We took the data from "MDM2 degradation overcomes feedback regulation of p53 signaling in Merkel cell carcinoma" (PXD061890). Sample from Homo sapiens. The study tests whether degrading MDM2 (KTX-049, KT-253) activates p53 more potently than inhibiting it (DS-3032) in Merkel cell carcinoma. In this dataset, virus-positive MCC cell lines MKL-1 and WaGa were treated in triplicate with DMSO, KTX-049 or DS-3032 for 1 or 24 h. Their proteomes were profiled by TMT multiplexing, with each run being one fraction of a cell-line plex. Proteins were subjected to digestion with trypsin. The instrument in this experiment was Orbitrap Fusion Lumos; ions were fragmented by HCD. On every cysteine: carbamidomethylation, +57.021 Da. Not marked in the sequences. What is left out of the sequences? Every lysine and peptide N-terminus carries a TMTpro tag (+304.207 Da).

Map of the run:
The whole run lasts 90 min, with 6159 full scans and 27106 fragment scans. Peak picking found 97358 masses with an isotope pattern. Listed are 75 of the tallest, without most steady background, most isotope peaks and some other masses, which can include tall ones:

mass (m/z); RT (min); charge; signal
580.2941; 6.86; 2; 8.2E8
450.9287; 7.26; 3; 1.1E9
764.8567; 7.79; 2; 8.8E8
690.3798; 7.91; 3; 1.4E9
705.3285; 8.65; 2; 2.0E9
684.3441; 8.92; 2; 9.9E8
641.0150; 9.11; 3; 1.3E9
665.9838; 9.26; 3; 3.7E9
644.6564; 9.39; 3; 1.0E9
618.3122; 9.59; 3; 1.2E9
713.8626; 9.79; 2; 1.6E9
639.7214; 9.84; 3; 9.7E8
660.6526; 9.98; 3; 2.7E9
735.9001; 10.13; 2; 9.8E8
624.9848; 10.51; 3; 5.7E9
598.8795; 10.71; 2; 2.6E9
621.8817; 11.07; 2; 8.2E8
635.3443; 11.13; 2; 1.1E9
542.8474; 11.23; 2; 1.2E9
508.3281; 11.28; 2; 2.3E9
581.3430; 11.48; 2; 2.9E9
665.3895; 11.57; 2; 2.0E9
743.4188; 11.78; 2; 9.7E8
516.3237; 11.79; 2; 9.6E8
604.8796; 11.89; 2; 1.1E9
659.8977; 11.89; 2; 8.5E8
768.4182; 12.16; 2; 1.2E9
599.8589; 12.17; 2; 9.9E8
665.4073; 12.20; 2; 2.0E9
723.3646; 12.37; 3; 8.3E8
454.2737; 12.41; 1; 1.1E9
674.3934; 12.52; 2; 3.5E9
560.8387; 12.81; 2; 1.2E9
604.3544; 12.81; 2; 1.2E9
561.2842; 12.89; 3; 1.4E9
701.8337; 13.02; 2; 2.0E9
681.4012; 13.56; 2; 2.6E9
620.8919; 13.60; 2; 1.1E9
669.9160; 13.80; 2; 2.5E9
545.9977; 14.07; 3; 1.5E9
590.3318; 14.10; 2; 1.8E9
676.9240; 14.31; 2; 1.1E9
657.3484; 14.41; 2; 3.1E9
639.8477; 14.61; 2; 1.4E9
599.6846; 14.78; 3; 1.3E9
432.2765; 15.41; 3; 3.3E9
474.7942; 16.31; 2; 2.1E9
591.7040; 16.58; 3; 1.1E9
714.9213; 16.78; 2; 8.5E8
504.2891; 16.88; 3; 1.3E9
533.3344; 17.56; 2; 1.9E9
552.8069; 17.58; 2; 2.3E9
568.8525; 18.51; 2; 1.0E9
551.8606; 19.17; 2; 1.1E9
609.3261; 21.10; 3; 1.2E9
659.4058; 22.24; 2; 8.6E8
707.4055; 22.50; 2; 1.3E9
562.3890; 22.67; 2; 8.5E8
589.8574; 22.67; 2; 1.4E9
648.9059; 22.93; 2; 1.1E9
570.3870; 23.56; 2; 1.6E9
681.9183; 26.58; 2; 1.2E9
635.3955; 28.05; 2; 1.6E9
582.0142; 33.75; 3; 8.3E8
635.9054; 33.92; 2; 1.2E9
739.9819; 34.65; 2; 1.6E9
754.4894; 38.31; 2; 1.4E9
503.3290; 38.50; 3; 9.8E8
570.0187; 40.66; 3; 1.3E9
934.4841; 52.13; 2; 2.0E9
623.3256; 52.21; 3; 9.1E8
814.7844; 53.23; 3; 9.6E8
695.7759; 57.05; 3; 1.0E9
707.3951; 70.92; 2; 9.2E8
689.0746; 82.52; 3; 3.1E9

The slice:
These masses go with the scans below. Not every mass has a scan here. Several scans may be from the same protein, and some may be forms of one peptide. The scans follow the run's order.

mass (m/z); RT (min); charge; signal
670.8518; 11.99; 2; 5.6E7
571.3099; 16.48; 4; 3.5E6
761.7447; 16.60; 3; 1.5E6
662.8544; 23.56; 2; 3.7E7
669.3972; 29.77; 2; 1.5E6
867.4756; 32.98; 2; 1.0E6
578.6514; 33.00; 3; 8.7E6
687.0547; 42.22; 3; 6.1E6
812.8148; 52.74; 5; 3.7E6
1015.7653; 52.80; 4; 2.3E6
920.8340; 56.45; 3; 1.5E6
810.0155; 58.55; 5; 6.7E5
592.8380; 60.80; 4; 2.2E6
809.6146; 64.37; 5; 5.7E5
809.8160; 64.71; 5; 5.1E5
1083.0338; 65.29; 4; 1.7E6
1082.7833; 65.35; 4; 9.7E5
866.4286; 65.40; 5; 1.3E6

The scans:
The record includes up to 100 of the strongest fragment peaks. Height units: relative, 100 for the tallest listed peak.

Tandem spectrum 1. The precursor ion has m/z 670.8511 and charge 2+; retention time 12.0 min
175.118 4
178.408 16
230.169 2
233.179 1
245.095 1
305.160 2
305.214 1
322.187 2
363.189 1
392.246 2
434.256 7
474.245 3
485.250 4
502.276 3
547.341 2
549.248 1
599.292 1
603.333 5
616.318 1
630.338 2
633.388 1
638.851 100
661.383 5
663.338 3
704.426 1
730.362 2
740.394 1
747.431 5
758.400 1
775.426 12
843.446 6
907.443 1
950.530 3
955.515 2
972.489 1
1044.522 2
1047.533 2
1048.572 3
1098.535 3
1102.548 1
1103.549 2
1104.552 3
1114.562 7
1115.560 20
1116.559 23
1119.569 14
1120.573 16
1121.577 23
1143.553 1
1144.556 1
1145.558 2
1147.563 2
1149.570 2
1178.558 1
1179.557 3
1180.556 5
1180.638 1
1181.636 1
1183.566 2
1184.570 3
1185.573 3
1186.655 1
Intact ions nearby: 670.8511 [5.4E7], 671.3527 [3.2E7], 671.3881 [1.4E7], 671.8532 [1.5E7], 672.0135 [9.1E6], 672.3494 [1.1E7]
Sequences that fit:
* EINNPM(ox)FR (very likely)
Source protein: U2 snRNP-associated SURP motif-containing protein (U2SURP, O15042)
Annotation:
- 175.118: y1
- 305.160: y2-NH3
- 305.214: whole tag
- 322.187: y2
- 434.256: b1
- 502.276: y4-CH4SO
- 547.341: b2
- 549.248: y4-NH3
- 616.318: y5-CH4SO
- 633.388: a3
- 638.851: precursor-CH4SO++
- 661.383: b3
- 730.362: y6-CH4SO
- 747.431: a4
- 758.400: b4-NH3
- 775.426: b4
- 843.446: y7-CH4SO
- 907.443: y7
- 955.515: b6-CH4SO

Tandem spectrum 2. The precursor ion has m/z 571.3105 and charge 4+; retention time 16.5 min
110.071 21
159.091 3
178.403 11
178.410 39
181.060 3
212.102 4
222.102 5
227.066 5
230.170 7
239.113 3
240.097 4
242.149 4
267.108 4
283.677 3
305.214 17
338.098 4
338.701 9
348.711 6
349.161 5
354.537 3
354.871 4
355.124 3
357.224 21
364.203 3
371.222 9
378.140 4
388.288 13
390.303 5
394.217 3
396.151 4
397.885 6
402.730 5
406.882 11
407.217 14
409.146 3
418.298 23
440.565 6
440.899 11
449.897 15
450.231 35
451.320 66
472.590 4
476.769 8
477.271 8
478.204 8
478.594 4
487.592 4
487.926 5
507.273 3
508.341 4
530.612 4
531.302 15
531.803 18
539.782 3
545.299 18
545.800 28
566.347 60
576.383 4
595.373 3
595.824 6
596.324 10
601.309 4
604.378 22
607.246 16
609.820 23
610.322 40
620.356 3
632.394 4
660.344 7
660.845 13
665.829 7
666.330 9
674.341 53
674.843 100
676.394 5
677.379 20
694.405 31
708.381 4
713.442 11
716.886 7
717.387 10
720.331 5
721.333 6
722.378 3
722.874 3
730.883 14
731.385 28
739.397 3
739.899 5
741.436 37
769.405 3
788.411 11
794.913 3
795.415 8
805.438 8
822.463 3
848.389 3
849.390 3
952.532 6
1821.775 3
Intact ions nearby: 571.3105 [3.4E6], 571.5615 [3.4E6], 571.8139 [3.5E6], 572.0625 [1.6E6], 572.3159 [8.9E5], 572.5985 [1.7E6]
Sequences that fit:
* LWHPNHEELQQDK (near certain)
Source protein: Transcriptional adapter 1 (TADA1, Q96BN2)
Annotation:
- 110.071: imm. H
- 159.091: imm. W
- 212.102: int PN
- 239.113: int HE-CO
- 242.149: int LQ
- 267.108: int HE
- 283.677: y2++
- 305.214: whole tag
- 338.701: y3-H2O++
- 349.161: int HPN
- 371.222: b3++
- 378.140: int HEE-H2O
- 390.303: a1
- 396.151: int HEE
- 402.730: y4-H2O++
- 406.882: b7+++
- 407.217: b7+++ M+1
- 418.298: b1
- 449.897: b8+++
- 451.320: y1
- 476.769: b5++
- 477.271: b5++ M+1
- 478.204: int PNHE
- 487.592: b9+++
- 487.926: b9+++ M+1
- 545.299: b6++
- 566.347: y2
- 576.383: a2
- 601.309: b7-NH3++
- 604.378: b2
- 607.246: int PNHEE
- 609.820: b7++
- 665.829: b8-NH3++
- 666.330: b8-NH3++ M+1
- 674.341: b8++
- 676.394: y3-H2O
- 677.379: y3-NH3
- 694.405: y3
- 713.442: a3
- 720.331: int PNHEEL
- 722.874: y9++
- 730.883: b9++
- 741.436: b3
- 794.913: b10++
- 805.438: y4-NH3
- 822.463: y4
- 952.532: b5

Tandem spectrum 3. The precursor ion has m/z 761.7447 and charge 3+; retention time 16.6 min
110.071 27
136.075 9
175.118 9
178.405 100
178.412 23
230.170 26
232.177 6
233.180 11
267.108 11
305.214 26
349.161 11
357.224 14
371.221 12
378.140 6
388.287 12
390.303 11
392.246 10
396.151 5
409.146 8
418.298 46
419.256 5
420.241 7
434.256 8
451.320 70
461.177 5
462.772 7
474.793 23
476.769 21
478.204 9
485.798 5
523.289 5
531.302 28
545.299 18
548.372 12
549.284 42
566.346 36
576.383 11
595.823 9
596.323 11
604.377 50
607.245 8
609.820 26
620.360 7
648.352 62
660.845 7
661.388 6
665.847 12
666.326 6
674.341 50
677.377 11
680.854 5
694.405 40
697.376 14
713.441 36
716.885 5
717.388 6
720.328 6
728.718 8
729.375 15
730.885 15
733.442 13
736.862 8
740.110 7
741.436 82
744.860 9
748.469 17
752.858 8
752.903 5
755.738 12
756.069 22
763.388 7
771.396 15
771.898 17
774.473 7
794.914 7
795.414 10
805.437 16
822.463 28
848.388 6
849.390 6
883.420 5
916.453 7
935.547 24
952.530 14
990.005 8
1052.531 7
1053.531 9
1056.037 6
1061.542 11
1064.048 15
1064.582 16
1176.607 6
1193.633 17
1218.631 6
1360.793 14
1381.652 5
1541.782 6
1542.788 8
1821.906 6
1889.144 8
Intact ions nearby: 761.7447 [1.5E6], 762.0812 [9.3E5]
Sequences that fit:
* LWHPNHEELQQDK picked at isotope +1 (near certain)
Source protein: Transcriptional adapter 1 (TADA1, Q96BN2)
Annotation:
- 110.071: imm. H
- 267.108: int HE
- 305.214: whole tag
- 349.161: int HPN
- 371.221: b3++
- 378.140: int HEE-H2O
- 390.303: a1
- 396.151: int HEE
- 418.298: b1
- 451.320: y1
- 476.769: b5++
- 478.204: int PNHE
- 545.299: b6++
- 566.346: y2
- 576.383: a2
- 604.377: b2
- 607.245: int PNHEE
- 609.820: b7++
- 665.847: y8++
- 674.341: b8++
- 677.377: y3-NH3
- 694.405: y3
- 713.441: a3
- 720.328: int PNHEEL
- 730.885: b9++
- 741.436: b3
- 755.738: precursor-NH3+++
- 756.069: precursor-NH3+++ M+1
- 771.396: y10++
- 771.898: y10++ M+1
- 794.914: b10++
- 795.414: b10++ M+1
- 805.437: y4-NH3
- 822.463: y4
- 916.453: b12++
- 935.547: y5
- 952.530: b5
- 1064.582: y6
- 1176.607: y7-NH3
- 1193.633: y7
- 1218.631: b7
- 1541.782: y10
- 1542.788: y10 M+1

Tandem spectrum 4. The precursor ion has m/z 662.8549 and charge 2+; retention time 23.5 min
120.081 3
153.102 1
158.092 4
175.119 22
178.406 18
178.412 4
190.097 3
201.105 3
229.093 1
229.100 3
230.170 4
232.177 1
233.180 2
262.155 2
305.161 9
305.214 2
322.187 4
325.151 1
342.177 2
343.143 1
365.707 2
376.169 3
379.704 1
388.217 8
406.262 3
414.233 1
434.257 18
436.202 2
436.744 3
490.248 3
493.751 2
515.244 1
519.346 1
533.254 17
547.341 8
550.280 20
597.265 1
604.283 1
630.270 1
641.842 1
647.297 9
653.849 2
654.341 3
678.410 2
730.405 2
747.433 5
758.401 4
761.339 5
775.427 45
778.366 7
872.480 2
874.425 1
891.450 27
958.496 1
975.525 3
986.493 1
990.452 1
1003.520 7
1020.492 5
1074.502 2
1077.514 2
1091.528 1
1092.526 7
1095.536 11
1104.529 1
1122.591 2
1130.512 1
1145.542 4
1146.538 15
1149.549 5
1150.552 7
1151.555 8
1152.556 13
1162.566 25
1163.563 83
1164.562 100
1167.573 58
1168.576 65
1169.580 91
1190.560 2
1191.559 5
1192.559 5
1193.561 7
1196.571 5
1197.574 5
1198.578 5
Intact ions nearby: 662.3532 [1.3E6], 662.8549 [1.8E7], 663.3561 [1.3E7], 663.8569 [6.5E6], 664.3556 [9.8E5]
Compared with scan 1, this peptide measures about 15.99 Da lighter. Recurring here: that scan's b1, b2, b4, y1 and y2. Moved by the same mass: that scan's y7 to 891.450.
Sequences that fit:
* EINNPMFR (near certain)
Source protein: U2 snRNP-associated SURP motif-containing protein (U2SURP, O15042)
Annotation:
- 120.081: imm. F
- 158.092: y1-NH3
- 175.119: y1
- 305.161: y2-NH3
- 305.214: whole tag
- 322.187: y2
- 342.177: int INN
- 343.143: int NPM
- 376.169: int PMF
- 406.262: a1
- 434.257: b1
- 436.202: y3-NH3
- 519.346: a2
- 533.254: y4-NH3
- 547.341: b2
- 550.280: y4
- 647.297: y5-NH3
- 653.849: precursor-H2O++
- 654.341: precursor-NH3++
- 747.433: a4
- 758.401: b4-NH3
- 761.339: y6-NH3
- 775.427: b4
- 778.366: y6
- 872.480: b5
- 874.425: y7-NH3
- 891.450: y7
- 975.525: a6
- 986.493: b6-NH3
- 1003.520: b6

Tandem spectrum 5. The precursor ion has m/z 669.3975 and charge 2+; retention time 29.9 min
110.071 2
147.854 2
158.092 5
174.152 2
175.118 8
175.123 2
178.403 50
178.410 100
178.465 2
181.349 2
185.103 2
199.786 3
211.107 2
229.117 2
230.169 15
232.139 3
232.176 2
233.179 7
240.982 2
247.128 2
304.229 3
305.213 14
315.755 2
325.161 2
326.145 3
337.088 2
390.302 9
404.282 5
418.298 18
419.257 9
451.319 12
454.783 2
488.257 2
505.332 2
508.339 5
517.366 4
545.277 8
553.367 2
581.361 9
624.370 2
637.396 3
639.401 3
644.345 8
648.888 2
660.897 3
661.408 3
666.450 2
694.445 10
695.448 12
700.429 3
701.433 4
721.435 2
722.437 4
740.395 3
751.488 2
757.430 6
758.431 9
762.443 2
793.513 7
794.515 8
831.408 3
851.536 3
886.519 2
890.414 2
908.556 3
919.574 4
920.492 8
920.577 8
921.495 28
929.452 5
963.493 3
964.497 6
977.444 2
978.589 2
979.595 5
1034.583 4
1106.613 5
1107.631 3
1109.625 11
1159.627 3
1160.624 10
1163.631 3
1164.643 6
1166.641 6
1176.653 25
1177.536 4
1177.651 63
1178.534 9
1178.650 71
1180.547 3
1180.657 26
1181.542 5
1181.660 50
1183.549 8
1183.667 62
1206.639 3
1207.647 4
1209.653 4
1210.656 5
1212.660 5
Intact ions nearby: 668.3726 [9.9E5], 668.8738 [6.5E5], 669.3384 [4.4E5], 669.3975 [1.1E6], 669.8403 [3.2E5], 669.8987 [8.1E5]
Sequences that fit:
* LYLVGGAQGR (very likely)
Source protein: Ephrin-B3 (EFNB3, Q15768)
Annotation:
- 158.092: y1-NH3
- 175.118: y1
- 232.139: y2
- 305.213: whole tag
- 390.302: a1
- 418.298: b1
- 488.257: y5
- 545.277: y6
- 553.367: a2
- 581.361: b2
- 644.345: y7
- 666.450: a3
- 694.445: b3
- 757.430: y8
- 793.513: b4
- 920.492: y9
- 978.589: b7

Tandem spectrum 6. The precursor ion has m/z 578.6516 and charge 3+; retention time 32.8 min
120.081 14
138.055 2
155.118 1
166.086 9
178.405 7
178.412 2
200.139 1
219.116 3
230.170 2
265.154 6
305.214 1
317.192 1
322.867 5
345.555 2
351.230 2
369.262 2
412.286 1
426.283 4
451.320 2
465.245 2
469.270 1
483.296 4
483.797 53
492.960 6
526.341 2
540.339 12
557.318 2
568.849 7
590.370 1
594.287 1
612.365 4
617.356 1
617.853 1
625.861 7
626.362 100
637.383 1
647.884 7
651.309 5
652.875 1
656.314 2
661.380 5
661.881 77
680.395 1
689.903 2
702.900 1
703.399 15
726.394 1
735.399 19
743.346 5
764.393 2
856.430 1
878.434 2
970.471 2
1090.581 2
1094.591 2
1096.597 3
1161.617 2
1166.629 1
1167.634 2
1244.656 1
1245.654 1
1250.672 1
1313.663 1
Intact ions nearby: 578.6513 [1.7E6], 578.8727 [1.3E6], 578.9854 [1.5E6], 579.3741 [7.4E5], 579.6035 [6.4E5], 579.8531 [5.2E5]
Sequences that fit:
* KNDIGDAM(ox)VF (near certain)
Source protein: U2 snRNP-associated SURP motif-containing protein (U2SURP, O15042)
Annotation:
- 120.081: imm. F
- 166.086: y1
- 265.154: y2
- 305.214: whole tag
- 369.262: b1++
- 426.283: b2++
- 483.797: b3++
- 540.339: b4++
- 557.318: precursor-CH4SO+++
- 568.849: b5++
- 617.356: b6-H2O++
- 617.853: b6-NH3++
- 626.362: b6++
- 652.875: b7-H2O++
- 661.881: b7++
- 726.394: b8-H2O++
- 735.399: b8++

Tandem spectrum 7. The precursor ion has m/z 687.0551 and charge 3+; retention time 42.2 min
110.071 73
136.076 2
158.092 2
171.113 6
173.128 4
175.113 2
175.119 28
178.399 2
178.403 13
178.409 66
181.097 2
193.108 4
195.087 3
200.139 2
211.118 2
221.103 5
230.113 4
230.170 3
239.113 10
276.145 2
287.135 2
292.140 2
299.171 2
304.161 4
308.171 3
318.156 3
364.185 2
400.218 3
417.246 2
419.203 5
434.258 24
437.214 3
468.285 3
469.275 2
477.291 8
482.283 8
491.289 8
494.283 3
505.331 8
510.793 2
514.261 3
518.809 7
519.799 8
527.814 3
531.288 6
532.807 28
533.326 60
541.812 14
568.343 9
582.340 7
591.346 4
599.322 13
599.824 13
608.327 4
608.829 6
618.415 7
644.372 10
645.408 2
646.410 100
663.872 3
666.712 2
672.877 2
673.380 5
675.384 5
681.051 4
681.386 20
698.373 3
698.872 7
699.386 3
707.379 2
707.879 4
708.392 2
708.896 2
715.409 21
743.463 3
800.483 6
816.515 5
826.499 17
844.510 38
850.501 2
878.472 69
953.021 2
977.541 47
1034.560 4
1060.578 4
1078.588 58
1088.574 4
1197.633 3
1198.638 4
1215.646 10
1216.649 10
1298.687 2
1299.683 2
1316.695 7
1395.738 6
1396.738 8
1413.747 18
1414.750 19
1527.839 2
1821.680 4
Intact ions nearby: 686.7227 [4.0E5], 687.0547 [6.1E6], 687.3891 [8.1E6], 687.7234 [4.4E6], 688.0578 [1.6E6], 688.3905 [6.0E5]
Sequences that fit:
* EVIPTHTVYALNIER (near certain)
Source protein: Transcriptional adapter 1 (TADA1, Q96BN2)
Annotation:
- 110.071: imm. H
- 136.076: imm. Y
- 158.092: y1-NH3
- 175.119: y1
- 211.118: int TH-CO
- 221.103: int TH-H2O
- 239.113: int TH
- 287.135: y2-NH3
- 299.171: int ALN
- 304.161: y2
- 364.185: int TVY
- 400.218: y3-NH3
- 417.246: y3
- 434.258: b1
- 437.214: int PTHT
- 482.283: b6-H2O++
- 491.289: b6++
- 505.331: a2
- 514.261: y4-NH3
- 531.288: y4
- 532.807: b7-H2O++
- 533.326: b2
- 541.812: b7++
- 582.340: b8-H2O++
- 591.346: b8++
- 599.322: y10-H2O++
- 599.824: y10-H2O++ M+1
- 608.327: y10++
- 618.415: a3
- 644.372: y5
- 646.410: b3
- 663.872: b9-H2O++
- 672.877: b9++
- 681.051: precursor-H2O+++
- 681.386: precursor-NH3+++
- 699.386: b10-H2O++
- 707.379: y12++
- 708.392: b10++
- 708.896: b10++ M+1
- 715.409: y6
- 743.463: b4
- 816.515: a5
- 826.499: b5-H2O
- 844.510: b5
- 878.472: y7
- 977.541: y8
- 1060.578: y9-H2O
- 1078.588: y9
- 1197.633: y10-H2O
- 1198.638: y10-H2O M+1
- 1215.646: y10
- 1216.649: y10 M+1
- 1298.687: y11-H2O
- 1299.683: y11-H2O M+1
- 1316.695: y11
- 1395.738: y12-H2O
- 1396.738: y12-H2O M+1
- 1413.747: y12
- 1414.750: y12 M+1

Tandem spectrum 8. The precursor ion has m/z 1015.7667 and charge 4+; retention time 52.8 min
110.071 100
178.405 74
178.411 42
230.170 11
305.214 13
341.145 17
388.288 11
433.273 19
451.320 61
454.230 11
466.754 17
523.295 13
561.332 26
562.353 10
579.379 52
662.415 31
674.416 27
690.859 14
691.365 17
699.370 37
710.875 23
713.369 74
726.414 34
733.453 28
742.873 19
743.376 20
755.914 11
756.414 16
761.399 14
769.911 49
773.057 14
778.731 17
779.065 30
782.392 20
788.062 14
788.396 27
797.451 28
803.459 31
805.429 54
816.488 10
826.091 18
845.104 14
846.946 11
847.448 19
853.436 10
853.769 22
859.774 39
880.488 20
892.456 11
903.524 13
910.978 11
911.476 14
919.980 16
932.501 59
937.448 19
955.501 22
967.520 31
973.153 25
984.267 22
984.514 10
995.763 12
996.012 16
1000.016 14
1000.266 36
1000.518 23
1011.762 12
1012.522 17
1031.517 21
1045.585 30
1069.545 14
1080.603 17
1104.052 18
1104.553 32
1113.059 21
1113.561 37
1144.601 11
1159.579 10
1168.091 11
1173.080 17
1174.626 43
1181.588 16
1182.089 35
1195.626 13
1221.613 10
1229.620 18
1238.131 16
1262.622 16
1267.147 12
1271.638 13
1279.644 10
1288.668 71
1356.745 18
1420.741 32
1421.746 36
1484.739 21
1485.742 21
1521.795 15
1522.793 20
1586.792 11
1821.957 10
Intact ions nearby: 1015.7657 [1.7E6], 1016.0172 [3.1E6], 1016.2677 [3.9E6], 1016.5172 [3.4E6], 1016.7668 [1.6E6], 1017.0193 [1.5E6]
Sequences that fit:
* QQIEELENHLATQANNSHITPQDLSM(ox)AM(ox)QK (near certain)
Source protein: Nucleoporin p58/p45 (NUP58, Q9BVL2)
Annotation:
- 110.071: imm. H
- 305.214: whole tag
- 341.145: int PQD
- 433.273: b1
- 451.320: y1
- 454.230: int PQDL
- 561.332: b2
- 562.353: y2-NH3
- 579.379: y2
- 662.415: y3-CH4SO
- 674.416: b3
- 710.875: y10-CH4SO++
- 713.369: b9++
- 726.414: y3
- 733.453: y4-CH4SO
- 742.873: y10++
- 743.376: y10++ M+1
- 761.399: b10-NH3++
- 769.911: b10++
- 788.062: b18+++
- 788.396: b18+++ M+1
- 797.451: y4
- 803.459: b4
- 805.429: b11++
- 846.946: b12-H2O++
- 847.448: b12-H2O++ M+1
- 880.488: y5-CH4SO
- 910.978: b13-H2O++
- 911.476: b13-NH3++
- 919.980: b13++
- 932.501: b5
- 955.501: b14++
- 967.520: y6-CH4SO
- 1012.522: b15++
- 1031.517: y6
- 1045.585: b6
- 1069.545: b16++
- 1080.603: y7-CH4SO
- 1104.052: b17-H2O++
- 1104.553: b17-NH3++
- 1113.059: b17++
- 1113.561: b17++ M+1
- 1144.601: y7
- 1173.080: b18-NH3++
- 1174.626: b7
- 1181.588: b18++
- 1182.089: b18++ M+1
- 1195.626: y8-CH4SO
- 1229.620: b19-NH3++
- 1238.131: b19++
- 1271.638: b8-NH3
- 1279.644: b20-H2O++
- 1288.668: b8
- 1420.741: y10-CH4SO
- 1421.746: y10-CH4SO M+1
- 1484.739: y10
- 1485.742: y10 M+1
- 1521.795: b10-NH3
- 1522.793: b10-NH3 M+1

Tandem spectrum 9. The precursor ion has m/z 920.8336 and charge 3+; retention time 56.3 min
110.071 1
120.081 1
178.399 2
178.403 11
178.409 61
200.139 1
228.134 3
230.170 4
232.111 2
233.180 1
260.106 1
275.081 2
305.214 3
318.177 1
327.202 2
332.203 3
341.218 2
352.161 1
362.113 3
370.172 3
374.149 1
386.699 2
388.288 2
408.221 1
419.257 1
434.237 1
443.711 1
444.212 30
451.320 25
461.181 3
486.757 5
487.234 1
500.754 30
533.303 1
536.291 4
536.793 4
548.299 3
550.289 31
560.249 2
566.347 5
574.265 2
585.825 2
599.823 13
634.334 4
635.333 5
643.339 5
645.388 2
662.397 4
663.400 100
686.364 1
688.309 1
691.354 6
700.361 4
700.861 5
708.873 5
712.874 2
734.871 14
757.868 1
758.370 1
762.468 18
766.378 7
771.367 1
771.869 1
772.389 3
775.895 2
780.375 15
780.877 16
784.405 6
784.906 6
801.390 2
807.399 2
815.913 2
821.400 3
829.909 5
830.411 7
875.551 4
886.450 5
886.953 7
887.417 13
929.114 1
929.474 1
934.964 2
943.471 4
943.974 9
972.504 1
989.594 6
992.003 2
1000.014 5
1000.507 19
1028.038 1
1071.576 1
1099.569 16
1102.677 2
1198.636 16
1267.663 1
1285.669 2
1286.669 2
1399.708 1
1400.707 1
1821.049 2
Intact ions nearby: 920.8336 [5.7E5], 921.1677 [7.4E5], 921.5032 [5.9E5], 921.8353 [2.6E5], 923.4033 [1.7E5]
Sequences that fit:
* NESHDIVVSNCVINLVPDK (near certain)
Source protein: Arsenite methyltransferase (AS3MT, Q9HBK9)
Annotation:
- 110.071: imm. H
- 200.139: int IN-CO
- 228.134: int IN
- 232.111: int CV-CO
- 260.106: int CV
- 275.081: int NC
- 305.214: whole tag
- 327.202: int VIN
- 332.203: y3++
- 341.218: int INL
- 362.113: int SNC
- 374.149: int NCV
- 386.699: b4++
- 419.257: b1
- 444.212: b5++
- 451.320: y1
- 461.181: int VSNC
- 487.234: int NCVI
- 500.754: b6++
- 548.299: b2
- 550.289: b7++
- 566.347: y2
- 599.823: b8++
- 634.334: b9-H2O++
- 635.333: b3
- 643.339: b9++
- 645.388: y3-H2O
- 663.400: y3
- 691.354: b10-H2O++
- 700.361: b10++
- 700.861: b10++ M+1
- 762.468: y4
- 771.367: b11-H2O++
- 771.869: b11-NH3++
- 772.389: b4
- 780.375: b11++
- 780.877: b11++ M+1
- 821.400: b12-NH3++
- 829.909: b12++
- 830.411: b12++ M+1
- 875.551: y5
- 886.450: b13++
- 886.953: b13++ M+1
- 887.417: b5
- 934.964: b14-NH3++
- 943.471: b14++
- 972.504: a6
- 989.594: y6
- 1000.014: b15++
- 1000.507: b6
- 1071.576: a7
- 1099.569: b7
- 1102.677: y7
- 1198.636: b8
- 1267.663: b9-H2O
- 1285.669: b9
- 1286.669: b9 M+1
- 1399.708: b10
- 1400.707: b10 M+1

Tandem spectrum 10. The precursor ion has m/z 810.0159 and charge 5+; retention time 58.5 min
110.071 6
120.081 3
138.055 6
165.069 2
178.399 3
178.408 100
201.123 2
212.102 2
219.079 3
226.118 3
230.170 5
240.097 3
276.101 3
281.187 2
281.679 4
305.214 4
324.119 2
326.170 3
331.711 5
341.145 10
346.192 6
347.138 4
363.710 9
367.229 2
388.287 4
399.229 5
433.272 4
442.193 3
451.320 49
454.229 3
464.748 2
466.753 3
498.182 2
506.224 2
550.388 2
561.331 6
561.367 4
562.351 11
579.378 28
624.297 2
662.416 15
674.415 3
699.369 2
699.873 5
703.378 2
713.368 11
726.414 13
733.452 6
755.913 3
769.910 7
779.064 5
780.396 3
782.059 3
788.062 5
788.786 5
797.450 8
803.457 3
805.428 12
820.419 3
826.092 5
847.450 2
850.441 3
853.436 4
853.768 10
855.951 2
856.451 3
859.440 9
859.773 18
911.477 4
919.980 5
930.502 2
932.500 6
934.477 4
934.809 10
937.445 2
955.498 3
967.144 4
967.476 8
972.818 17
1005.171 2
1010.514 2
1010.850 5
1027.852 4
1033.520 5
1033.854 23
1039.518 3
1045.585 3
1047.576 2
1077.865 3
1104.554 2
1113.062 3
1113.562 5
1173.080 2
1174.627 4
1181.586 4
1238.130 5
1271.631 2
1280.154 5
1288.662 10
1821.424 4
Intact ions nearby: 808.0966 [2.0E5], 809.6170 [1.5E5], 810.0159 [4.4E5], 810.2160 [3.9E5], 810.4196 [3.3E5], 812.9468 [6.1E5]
Sequences that fit:
* QQIEELENHLATQANNSHITPQDLSMAM(ox)QK picked at isotope +2 (near certain)
Source protein: Nucleoporin p58/p45 (NUP58, Q9BVL2)
Annotation:
- 110.071: imm. H
- 201.123: int LS
- 219.079: int SM
- 226.118: int PQ
- 276.101: int M(ox)Q
- 281.679: y2-NH3++
- 305.214: whole tag
- 331.711: y3-CH4SO++
- 341.145: int PQD
- 347.138: int AM(ox)Q
- 363.710: y3++
- 367.229: y4-CH4SO++
- 399.229: y4++
- 433.272: b1
- 442.193: int TPQD
- 451.320: y1
- 454.229: int PQDL
- 464.748: y5++
- 561.331: b2
- 561.367: y2-H2O
- 562.351: y2-NH3
- 579.378: y2
- 662.416: y3-CH4SO
- 674.415: b3
- 713.368: b9++
- 726.414: y3
- 733.452: y4-CH4SO
- 769.910: b10++
- 788.062: b18+++
- 797.450: y4
- 803.457: b4
- 805.428: b11++
- 855.951: b12++
- 856.451: b12++ M+1
- 859.440: b20+++
- 859.773: b20+++ M+1
- 919.980: b13++
- 932.500: b5
- 934.477: b22+++
- 934.809: b22+++ M+1
- 955.498: b14++
- 972.818: b23+++
- 1010.514: b24+++
- 1010.850: b24+++ M+1
- 1039.518: b25+++
- 1045.585: b6
- 1104.554: b17-NH3++
- 1113.062: b17++
- 1113.562: b17++ M+1
- 1173.080: b18-NH3++
- 1174.627: b7
- 1181.586: b18++
- 1238.130: b19++
- 1271.631: b8-NH3
- 1288.662: b8

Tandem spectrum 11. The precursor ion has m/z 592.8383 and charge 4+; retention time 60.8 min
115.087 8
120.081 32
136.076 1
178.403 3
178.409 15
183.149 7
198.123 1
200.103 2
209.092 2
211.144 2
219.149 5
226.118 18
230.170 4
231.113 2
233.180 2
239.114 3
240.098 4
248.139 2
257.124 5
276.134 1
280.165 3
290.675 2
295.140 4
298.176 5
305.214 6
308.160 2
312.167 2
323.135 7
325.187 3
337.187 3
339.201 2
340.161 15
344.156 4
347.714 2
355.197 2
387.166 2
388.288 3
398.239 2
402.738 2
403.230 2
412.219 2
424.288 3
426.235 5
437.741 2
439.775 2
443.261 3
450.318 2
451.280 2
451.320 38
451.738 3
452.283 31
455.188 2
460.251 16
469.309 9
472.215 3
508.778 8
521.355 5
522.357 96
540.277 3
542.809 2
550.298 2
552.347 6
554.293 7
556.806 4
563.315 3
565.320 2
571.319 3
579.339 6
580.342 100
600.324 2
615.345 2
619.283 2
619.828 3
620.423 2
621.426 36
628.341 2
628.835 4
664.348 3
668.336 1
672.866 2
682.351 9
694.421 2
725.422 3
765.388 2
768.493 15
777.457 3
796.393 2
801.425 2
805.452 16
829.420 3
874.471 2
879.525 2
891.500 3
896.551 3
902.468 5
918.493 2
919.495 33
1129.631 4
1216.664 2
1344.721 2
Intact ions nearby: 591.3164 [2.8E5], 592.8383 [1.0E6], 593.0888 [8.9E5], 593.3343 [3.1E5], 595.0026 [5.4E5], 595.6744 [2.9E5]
Sequences that fit:
* FQPQNPLSGAQQFVAK (near certain)
Source protein: Transcriptional adapter 1 (TADA1, Q96BN2)
Annotation:
- 120.081: imm. F
- 183.149: int PL-CO
- 198.123: int QP-CO
- 200.103: int AQ
- 211.144: int PL
- 226.118: int QP
- 248.139: int QF-CO
- 257.124: int QQ
- 276.134: int QF
- 280.165: int PLS-H2O
- 298.176: int PLS
- 305.214: whole tag
- 325.187: int NPL
- 340.161: int PQN
- 344.156: int SGAQ
- 355.197: int PLSG
- 412.219: int NPLS
- 424.288: a1
- 426.235: int PLSGA
- 451.320: y1
- 452.283: b1
- 522.357: y2
- 550.298: int PQNPL
- 552.347: a2
- 554.293: int PLSGAQ
- 563.315: b2-NH3
- 580.342: b2
- 621.426: y3
- 725.422: y11++
- 768.493: y4
- 777.457: a4
- 805.452: b4
- 879.525: y5-NH3
- 891.500: a5
- 896.551: y5
- 902.468: b5-NH3
- 919.495: b5
- 1129.631: b7
- 1216.664: b8
- 1344.721: b10

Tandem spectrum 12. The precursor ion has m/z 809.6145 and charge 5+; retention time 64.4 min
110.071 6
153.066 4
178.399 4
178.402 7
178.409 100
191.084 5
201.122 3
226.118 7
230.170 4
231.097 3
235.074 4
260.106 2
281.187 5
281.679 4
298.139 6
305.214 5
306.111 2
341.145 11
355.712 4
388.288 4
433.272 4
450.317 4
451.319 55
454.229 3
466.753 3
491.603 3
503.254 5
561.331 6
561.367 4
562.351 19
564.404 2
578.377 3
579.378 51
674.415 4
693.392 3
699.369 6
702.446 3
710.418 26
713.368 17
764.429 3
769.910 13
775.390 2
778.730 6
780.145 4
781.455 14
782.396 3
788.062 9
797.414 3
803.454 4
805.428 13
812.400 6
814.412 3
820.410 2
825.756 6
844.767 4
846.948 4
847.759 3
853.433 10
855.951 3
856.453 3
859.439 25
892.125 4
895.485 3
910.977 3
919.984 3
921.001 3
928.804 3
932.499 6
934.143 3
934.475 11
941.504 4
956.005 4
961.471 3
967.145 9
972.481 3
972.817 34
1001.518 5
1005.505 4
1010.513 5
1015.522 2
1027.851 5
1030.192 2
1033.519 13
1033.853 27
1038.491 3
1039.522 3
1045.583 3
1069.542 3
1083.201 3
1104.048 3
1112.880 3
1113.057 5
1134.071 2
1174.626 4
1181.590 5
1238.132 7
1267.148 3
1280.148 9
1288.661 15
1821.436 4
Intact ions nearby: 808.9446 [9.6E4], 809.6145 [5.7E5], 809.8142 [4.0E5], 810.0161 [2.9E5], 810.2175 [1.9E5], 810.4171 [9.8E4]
Relative to scan 8, this peptide measures about 16.00 Da lighter. Recurring here: that scan's b13++, b16++, b17++, b18++, b18+++, b19++, y1 and y2. Moved by the same mass: scan 8's y3 to 710.418, y4 to 781.455, y6 to 1015.522.
Sequences that fit:
* QQIEELENHLATQANNSHITPQDLSM(ox)AMQK (near certain)
Source protein: Nucleoporin p58/p45 (NUP58, Q9BVL2)
Annotation:
- 110.071: imm. H
- 201.122: int LS
- 226.118: int PQ
- 235.074: int SM(ox)
- 260.106: int MQ
- 281.679: y2-NH3++
- 305.214: whole tag
- 306.111: int SM(ox)A
- 341.145: int PQD
- 355.712: y3++
- 433.272: b1
- 451.319: y1
- 454.229: int PQDL
- 561.331: b2
- 561.367: y2-H2O
- 562.351: y2-NH3
- 579.378: y2
- 674.415: b3
- 693.392: y3-NH3
- 710.418: y3
- 713.368: b9++
- 764.429: y4-NH3
- 769.910: b10++
- 781.455: y4
- 788.062: b18+++
- 803.454: b4
- 805.428: b11++
- 812.400: y19+++
- 825.756: b19+++
- 846.948: b12-H2O++
- 855.951: b12++
- 856.453: b12++ M+1
- 859.439: b20+++
- 910.977: b13-H2O++
- 919.984: b13++
- 932.499: b5
- 934.475: b22+++
- 972.817: b23+++
- 1010.513: b24+++
- 1015.522: y6
- 1039.522: b25+++
- 1045.583: b6
- 1069.542: b16++
- 1104.048: b17-H2O++
- 1113.057: b17++
- 1174.626: b7
- 1181.590: b18++
- 1238.132: b19++
- 1280.148: b20-NH3++
- 1288.661: b8

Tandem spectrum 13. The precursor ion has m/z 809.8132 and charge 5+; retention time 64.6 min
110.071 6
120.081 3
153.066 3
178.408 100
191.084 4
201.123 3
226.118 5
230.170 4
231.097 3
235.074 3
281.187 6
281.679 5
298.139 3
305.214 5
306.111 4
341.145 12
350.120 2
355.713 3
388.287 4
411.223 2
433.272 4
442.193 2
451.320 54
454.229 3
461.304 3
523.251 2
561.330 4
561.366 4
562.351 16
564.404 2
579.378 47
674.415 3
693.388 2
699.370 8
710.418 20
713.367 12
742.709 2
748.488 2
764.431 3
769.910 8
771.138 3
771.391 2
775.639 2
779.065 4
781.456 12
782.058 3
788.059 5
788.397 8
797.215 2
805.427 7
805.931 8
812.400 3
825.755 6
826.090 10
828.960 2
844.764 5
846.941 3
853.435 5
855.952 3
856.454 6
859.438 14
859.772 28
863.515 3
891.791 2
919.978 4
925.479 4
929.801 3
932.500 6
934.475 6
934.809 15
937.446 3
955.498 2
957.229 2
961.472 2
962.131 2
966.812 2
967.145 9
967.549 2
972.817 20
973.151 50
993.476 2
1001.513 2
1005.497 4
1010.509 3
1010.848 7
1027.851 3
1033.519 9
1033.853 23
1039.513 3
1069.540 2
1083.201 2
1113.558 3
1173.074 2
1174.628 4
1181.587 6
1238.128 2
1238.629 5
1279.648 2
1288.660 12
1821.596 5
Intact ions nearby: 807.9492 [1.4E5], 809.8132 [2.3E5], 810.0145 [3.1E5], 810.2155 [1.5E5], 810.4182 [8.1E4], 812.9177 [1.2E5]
Sequences that fit:
* QQIEELENHLATQANNSHITPQDLSM(ox)AMQK picked at isotope +1 (likely)
* QQIEELENHLATQANNSHITPQ(deam)DLSM(ox)AMQK (long shot)
The 1 Da shift has two readings: isotope or deamidation.
Source protein: Nucleoporin p58/p45 (NUP58, Q9BVL2)
Annotation, assuming the first:
- 110.071: imm. H
- 201.123: int LS
- 226.118: int PQ
- 235.074: int SM(ox)
- 281.679: y2-NH3++
- 305.214: whole tag
- 306.111: int SM(ox)A
- 341.145: int PQD
- 350.120: int M(ox)AM
- 355.713: y3++
- 433.272: b1
- 442.193: int TPQD
- 451.320: y1
- 454.229: int PQDL
- 561.330: b2
- 561.366: y2-H2O
- 562.351: y2-NH3
- 579.378: y2
- 674.415: b3
- 693.388: y3-NH3
- 710.418: y3
- 713.367: b9++
- 764.431: y4-NH3
- 769.910: b10++
- 781.456: y4
- 788.059: b18+++
- 788.397: b18+++ M+1
- 805.427: b11++
- 805.931: b11++ M+1
- 812.400: y19+++
- 825.755: b19+++
- 826.090: b19+++ M+1
- 846.941: b12-H2O++
- 855.952: b12++
- 856.454: b12++ M+1
- 859.438: b20+++
- 859.772: b20+++ M+1
- 891.791: b21+++
- 919.978: b13++
- 932.500: b5
- 934.475: b22+++
- 934.809: b22+++ M+1
- 955.498: b14++
- 972.817: b23+++
- 973.151: b23+++ M+1
- 1010.509: b24+++
- 1010.848: b24+++ M+1
- 1039.513: b25+++
- 1069.540: b16++
- 1173.074: b18-NH3++
- 1174.628: b7
- 1181.587: b18++
- 1238.128: b19++
- 1238.629: b19++ M+1
- 1279.648: b20-H2O++
- 1288.660: b8

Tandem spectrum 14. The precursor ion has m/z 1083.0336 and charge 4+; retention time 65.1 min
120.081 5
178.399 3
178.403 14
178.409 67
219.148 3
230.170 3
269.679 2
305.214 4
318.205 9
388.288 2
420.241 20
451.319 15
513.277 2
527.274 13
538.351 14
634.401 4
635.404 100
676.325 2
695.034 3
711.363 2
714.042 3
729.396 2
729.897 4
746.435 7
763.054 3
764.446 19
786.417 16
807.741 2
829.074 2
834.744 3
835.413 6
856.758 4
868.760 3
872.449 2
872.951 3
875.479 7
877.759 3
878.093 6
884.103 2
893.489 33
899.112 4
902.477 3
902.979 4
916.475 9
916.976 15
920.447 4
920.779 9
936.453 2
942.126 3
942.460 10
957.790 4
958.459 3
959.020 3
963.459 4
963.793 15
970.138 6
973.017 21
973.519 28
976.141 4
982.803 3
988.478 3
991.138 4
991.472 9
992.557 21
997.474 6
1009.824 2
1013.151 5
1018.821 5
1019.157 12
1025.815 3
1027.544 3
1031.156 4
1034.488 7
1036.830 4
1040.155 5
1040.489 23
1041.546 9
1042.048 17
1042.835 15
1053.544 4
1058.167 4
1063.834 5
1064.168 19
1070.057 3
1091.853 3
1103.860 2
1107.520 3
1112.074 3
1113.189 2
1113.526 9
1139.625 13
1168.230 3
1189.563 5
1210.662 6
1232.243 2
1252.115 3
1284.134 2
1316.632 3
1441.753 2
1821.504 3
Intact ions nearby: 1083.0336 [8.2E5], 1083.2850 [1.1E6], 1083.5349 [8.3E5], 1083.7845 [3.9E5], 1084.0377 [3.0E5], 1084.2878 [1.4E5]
Sequences that fit:
* N(deam)GSFWRPPPLNPYLHGM(ox)SEEQETEAFVEEPSK picked at isotope +1 (very likely)
Source protein: U2 snRNP-associated SURP motif-containing protein (U2SURP, O15042)
Annotation:
- 120.081: imm. F
- 269.679: y2++
- 305.214: whole tag
- 318.205: y3++
- 420.241: b1
- 451.319: y1
- 527.274: b6++
- 538.351: y2
- 635.404: y3
- 711.363: b4
- 729.396: b10++
- 729.897: b10++ M+1
- 746.435: y4-H2O
- 764.446: y4
- 786.417: b11++
- 834.744: b19+++
- 875.479: y5-H2O
- 877.759: b20+++
- 878.093: b20+++ M+1
- 893.489: y5
- 916.475: b13++
- 916.976: b13++ M+1
- 920.447: b21+++
- 920.779: b21+++ M+1
- 963.459: b22+++
- 963.793: b22+++ M+1
- 973.017: b14++
- 973.519: b14++ M+1
- 992.557: y6
- 1040.155: b24+++
- 1040.489: b24+++ M+1
- 1041.546: b15++
- 1042.048: b15++ M+1
- 1053.544: b6
- 1063.834: b25+++
- 1064.168: b25+++ M+1
- 1070.057: b16++
- 1139.625: y7
- 1210.662: y8

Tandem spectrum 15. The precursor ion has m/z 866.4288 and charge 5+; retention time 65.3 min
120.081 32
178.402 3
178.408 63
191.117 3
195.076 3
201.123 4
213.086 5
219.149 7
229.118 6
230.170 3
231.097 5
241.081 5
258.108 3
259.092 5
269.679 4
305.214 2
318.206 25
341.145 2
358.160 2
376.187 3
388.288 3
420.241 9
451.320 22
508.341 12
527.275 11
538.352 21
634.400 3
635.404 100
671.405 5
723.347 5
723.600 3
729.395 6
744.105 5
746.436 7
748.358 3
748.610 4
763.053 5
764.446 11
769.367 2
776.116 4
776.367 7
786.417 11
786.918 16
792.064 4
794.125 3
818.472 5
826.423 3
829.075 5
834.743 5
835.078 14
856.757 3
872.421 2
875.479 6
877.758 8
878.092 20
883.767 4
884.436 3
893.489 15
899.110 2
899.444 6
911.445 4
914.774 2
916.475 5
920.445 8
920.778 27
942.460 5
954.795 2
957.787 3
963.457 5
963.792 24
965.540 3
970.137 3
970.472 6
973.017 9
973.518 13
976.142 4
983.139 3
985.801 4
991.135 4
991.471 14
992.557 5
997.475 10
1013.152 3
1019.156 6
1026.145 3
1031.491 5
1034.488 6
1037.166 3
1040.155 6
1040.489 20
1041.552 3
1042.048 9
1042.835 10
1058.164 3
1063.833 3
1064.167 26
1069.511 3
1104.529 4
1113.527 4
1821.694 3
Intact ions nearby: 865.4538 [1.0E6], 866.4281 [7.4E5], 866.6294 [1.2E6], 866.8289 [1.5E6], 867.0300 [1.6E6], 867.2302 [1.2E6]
Sequences that fit:
* N(deam)GSFWRPPPLNPYLHGM(ox)SEEQETEAFVEEPSK (near certain)
Source protein: U2 snRNP-associated SURP motif-containing protein (U2SURP, O15042)
Annotation:
- 120.081: imm. F
- 201.123: int VE-CO
- 213.086: int ET-H2O
- 229.118: int VE
- 231.097: int ET
- 241.081: int EE-H2O
- 258.108: int EQ
- 259.092: int EE
- 269.679: y2++
- 305.214: whole tag
- 318.206: y3++
- 358.160: int VEE
- 376.187: int FVE
- 420.241: b1
- 451.320: y1
- 527.275: b6++
- 538.352: y2
- 635.404: y3
- 729.395: b10++
- 746.436: y4-H2O
- 764.446: y4
- 786.417: b11++
- 786.918: b11++ M+1
- 826.423: b12-NH3++
- 834.743: b19+++
- 875.479: y5-H2O
- 877.758: b20+++
- 878.092: b20+++ M+1
- 893.489: y5
- 916.475: b13++
- 920.445: b21+++
- 957.787: y22+++
- 963.457: b22+++
- 973.017: b14++
- 973.518: b14++ M+1
- 992.557: y6
- 1040.155: b24+++
- 1041.552: b15++
- 1063.833: b25+++

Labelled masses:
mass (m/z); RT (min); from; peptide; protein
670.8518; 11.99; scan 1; EINNPM(ox)FR; U2SURP
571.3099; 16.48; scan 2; LWHPNHEELQQDK; TADA1
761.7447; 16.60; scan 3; LWHPNHEELQQDK picked at isotope +1; TADA1
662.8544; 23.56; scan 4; EINNPMFR; U2SURP
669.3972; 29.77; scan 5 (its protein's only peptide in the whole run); LYLVGGAQGR; EFNB3 (rests on one peptide)
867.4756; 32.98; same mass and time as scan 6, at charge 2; KNDIGDAM(ox)VF; U2SURP
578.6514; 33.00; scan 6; KNDIGDAM(ox)VF; U2SURP
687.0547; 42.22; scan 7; EVIPTHTVYALNIER; TADA1
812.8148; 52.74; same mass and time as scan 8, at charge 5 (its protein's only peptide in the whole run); QQIEELENHLATQANNSHITPQDLSM(ox)AM(ox)QK; NUP58 (rests on one peptide)
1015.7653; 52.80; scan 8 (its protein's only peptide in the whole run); QQIEELENHLATQANNSHITPQDLSM(ox)AM(ox)QK; NUP58 (rests on one peptide)
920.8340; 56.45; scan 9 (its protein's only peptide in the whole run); NESHDIVVSNCVINLVPDK; AS3MT (rests on one peptide)
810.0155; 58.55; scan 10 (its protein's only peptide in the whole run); QQIEELENHLATQANNSHITPQDLSMAM(ox)QK picked at isotope +2; NUP58 (rests on one peptide)
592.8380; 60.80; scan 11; FQPQNPLSGAQQFVAK; TADA1
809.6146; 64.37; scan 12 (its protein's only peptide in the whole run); QQIEELENHLATQANNSHITPQDLSM(ox)AMQK; NUP58 (rests on one peptide)
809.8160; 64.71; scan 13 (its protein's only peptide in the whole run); QQIEELENHLATQANNSHITPQDLSM(ox)AMQK picked at isotope +1 (uncertain); NUP58 (rests on one peptide)
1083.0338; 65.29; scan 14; N(deam)GSFWRPPPLNPYLHGM(ox)SEEQETEAFVEEPSK picked at isotope +1; U2SURP
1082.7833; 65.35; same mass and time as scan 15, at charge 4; N(deam)GSFWRPPPLNPYLHGM(ox)SEEQETEAFVEEPSK; U2SURP
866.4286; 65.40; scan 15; N(deam)GSFWRPPPLNPYLHGM(ox)SEEQETEAFVEEPSK; U2SURP

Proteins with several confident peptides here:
- Scans 1, 4, 6, 14 and 15: 3 peptides of U2 snRNP-associated SURP motif-containing protein (U2SURP, O15042). These scans cover residues 453-460, 499-530 and 553-562 of its 1029 residues.
- Scans 2, 3, 7 and 11: 3 peptides of Transcriptional adapter 1 (TADA1, Q96BN2). These scans cover residues 113-128, 289-303 and 308-320 of its 335 residues.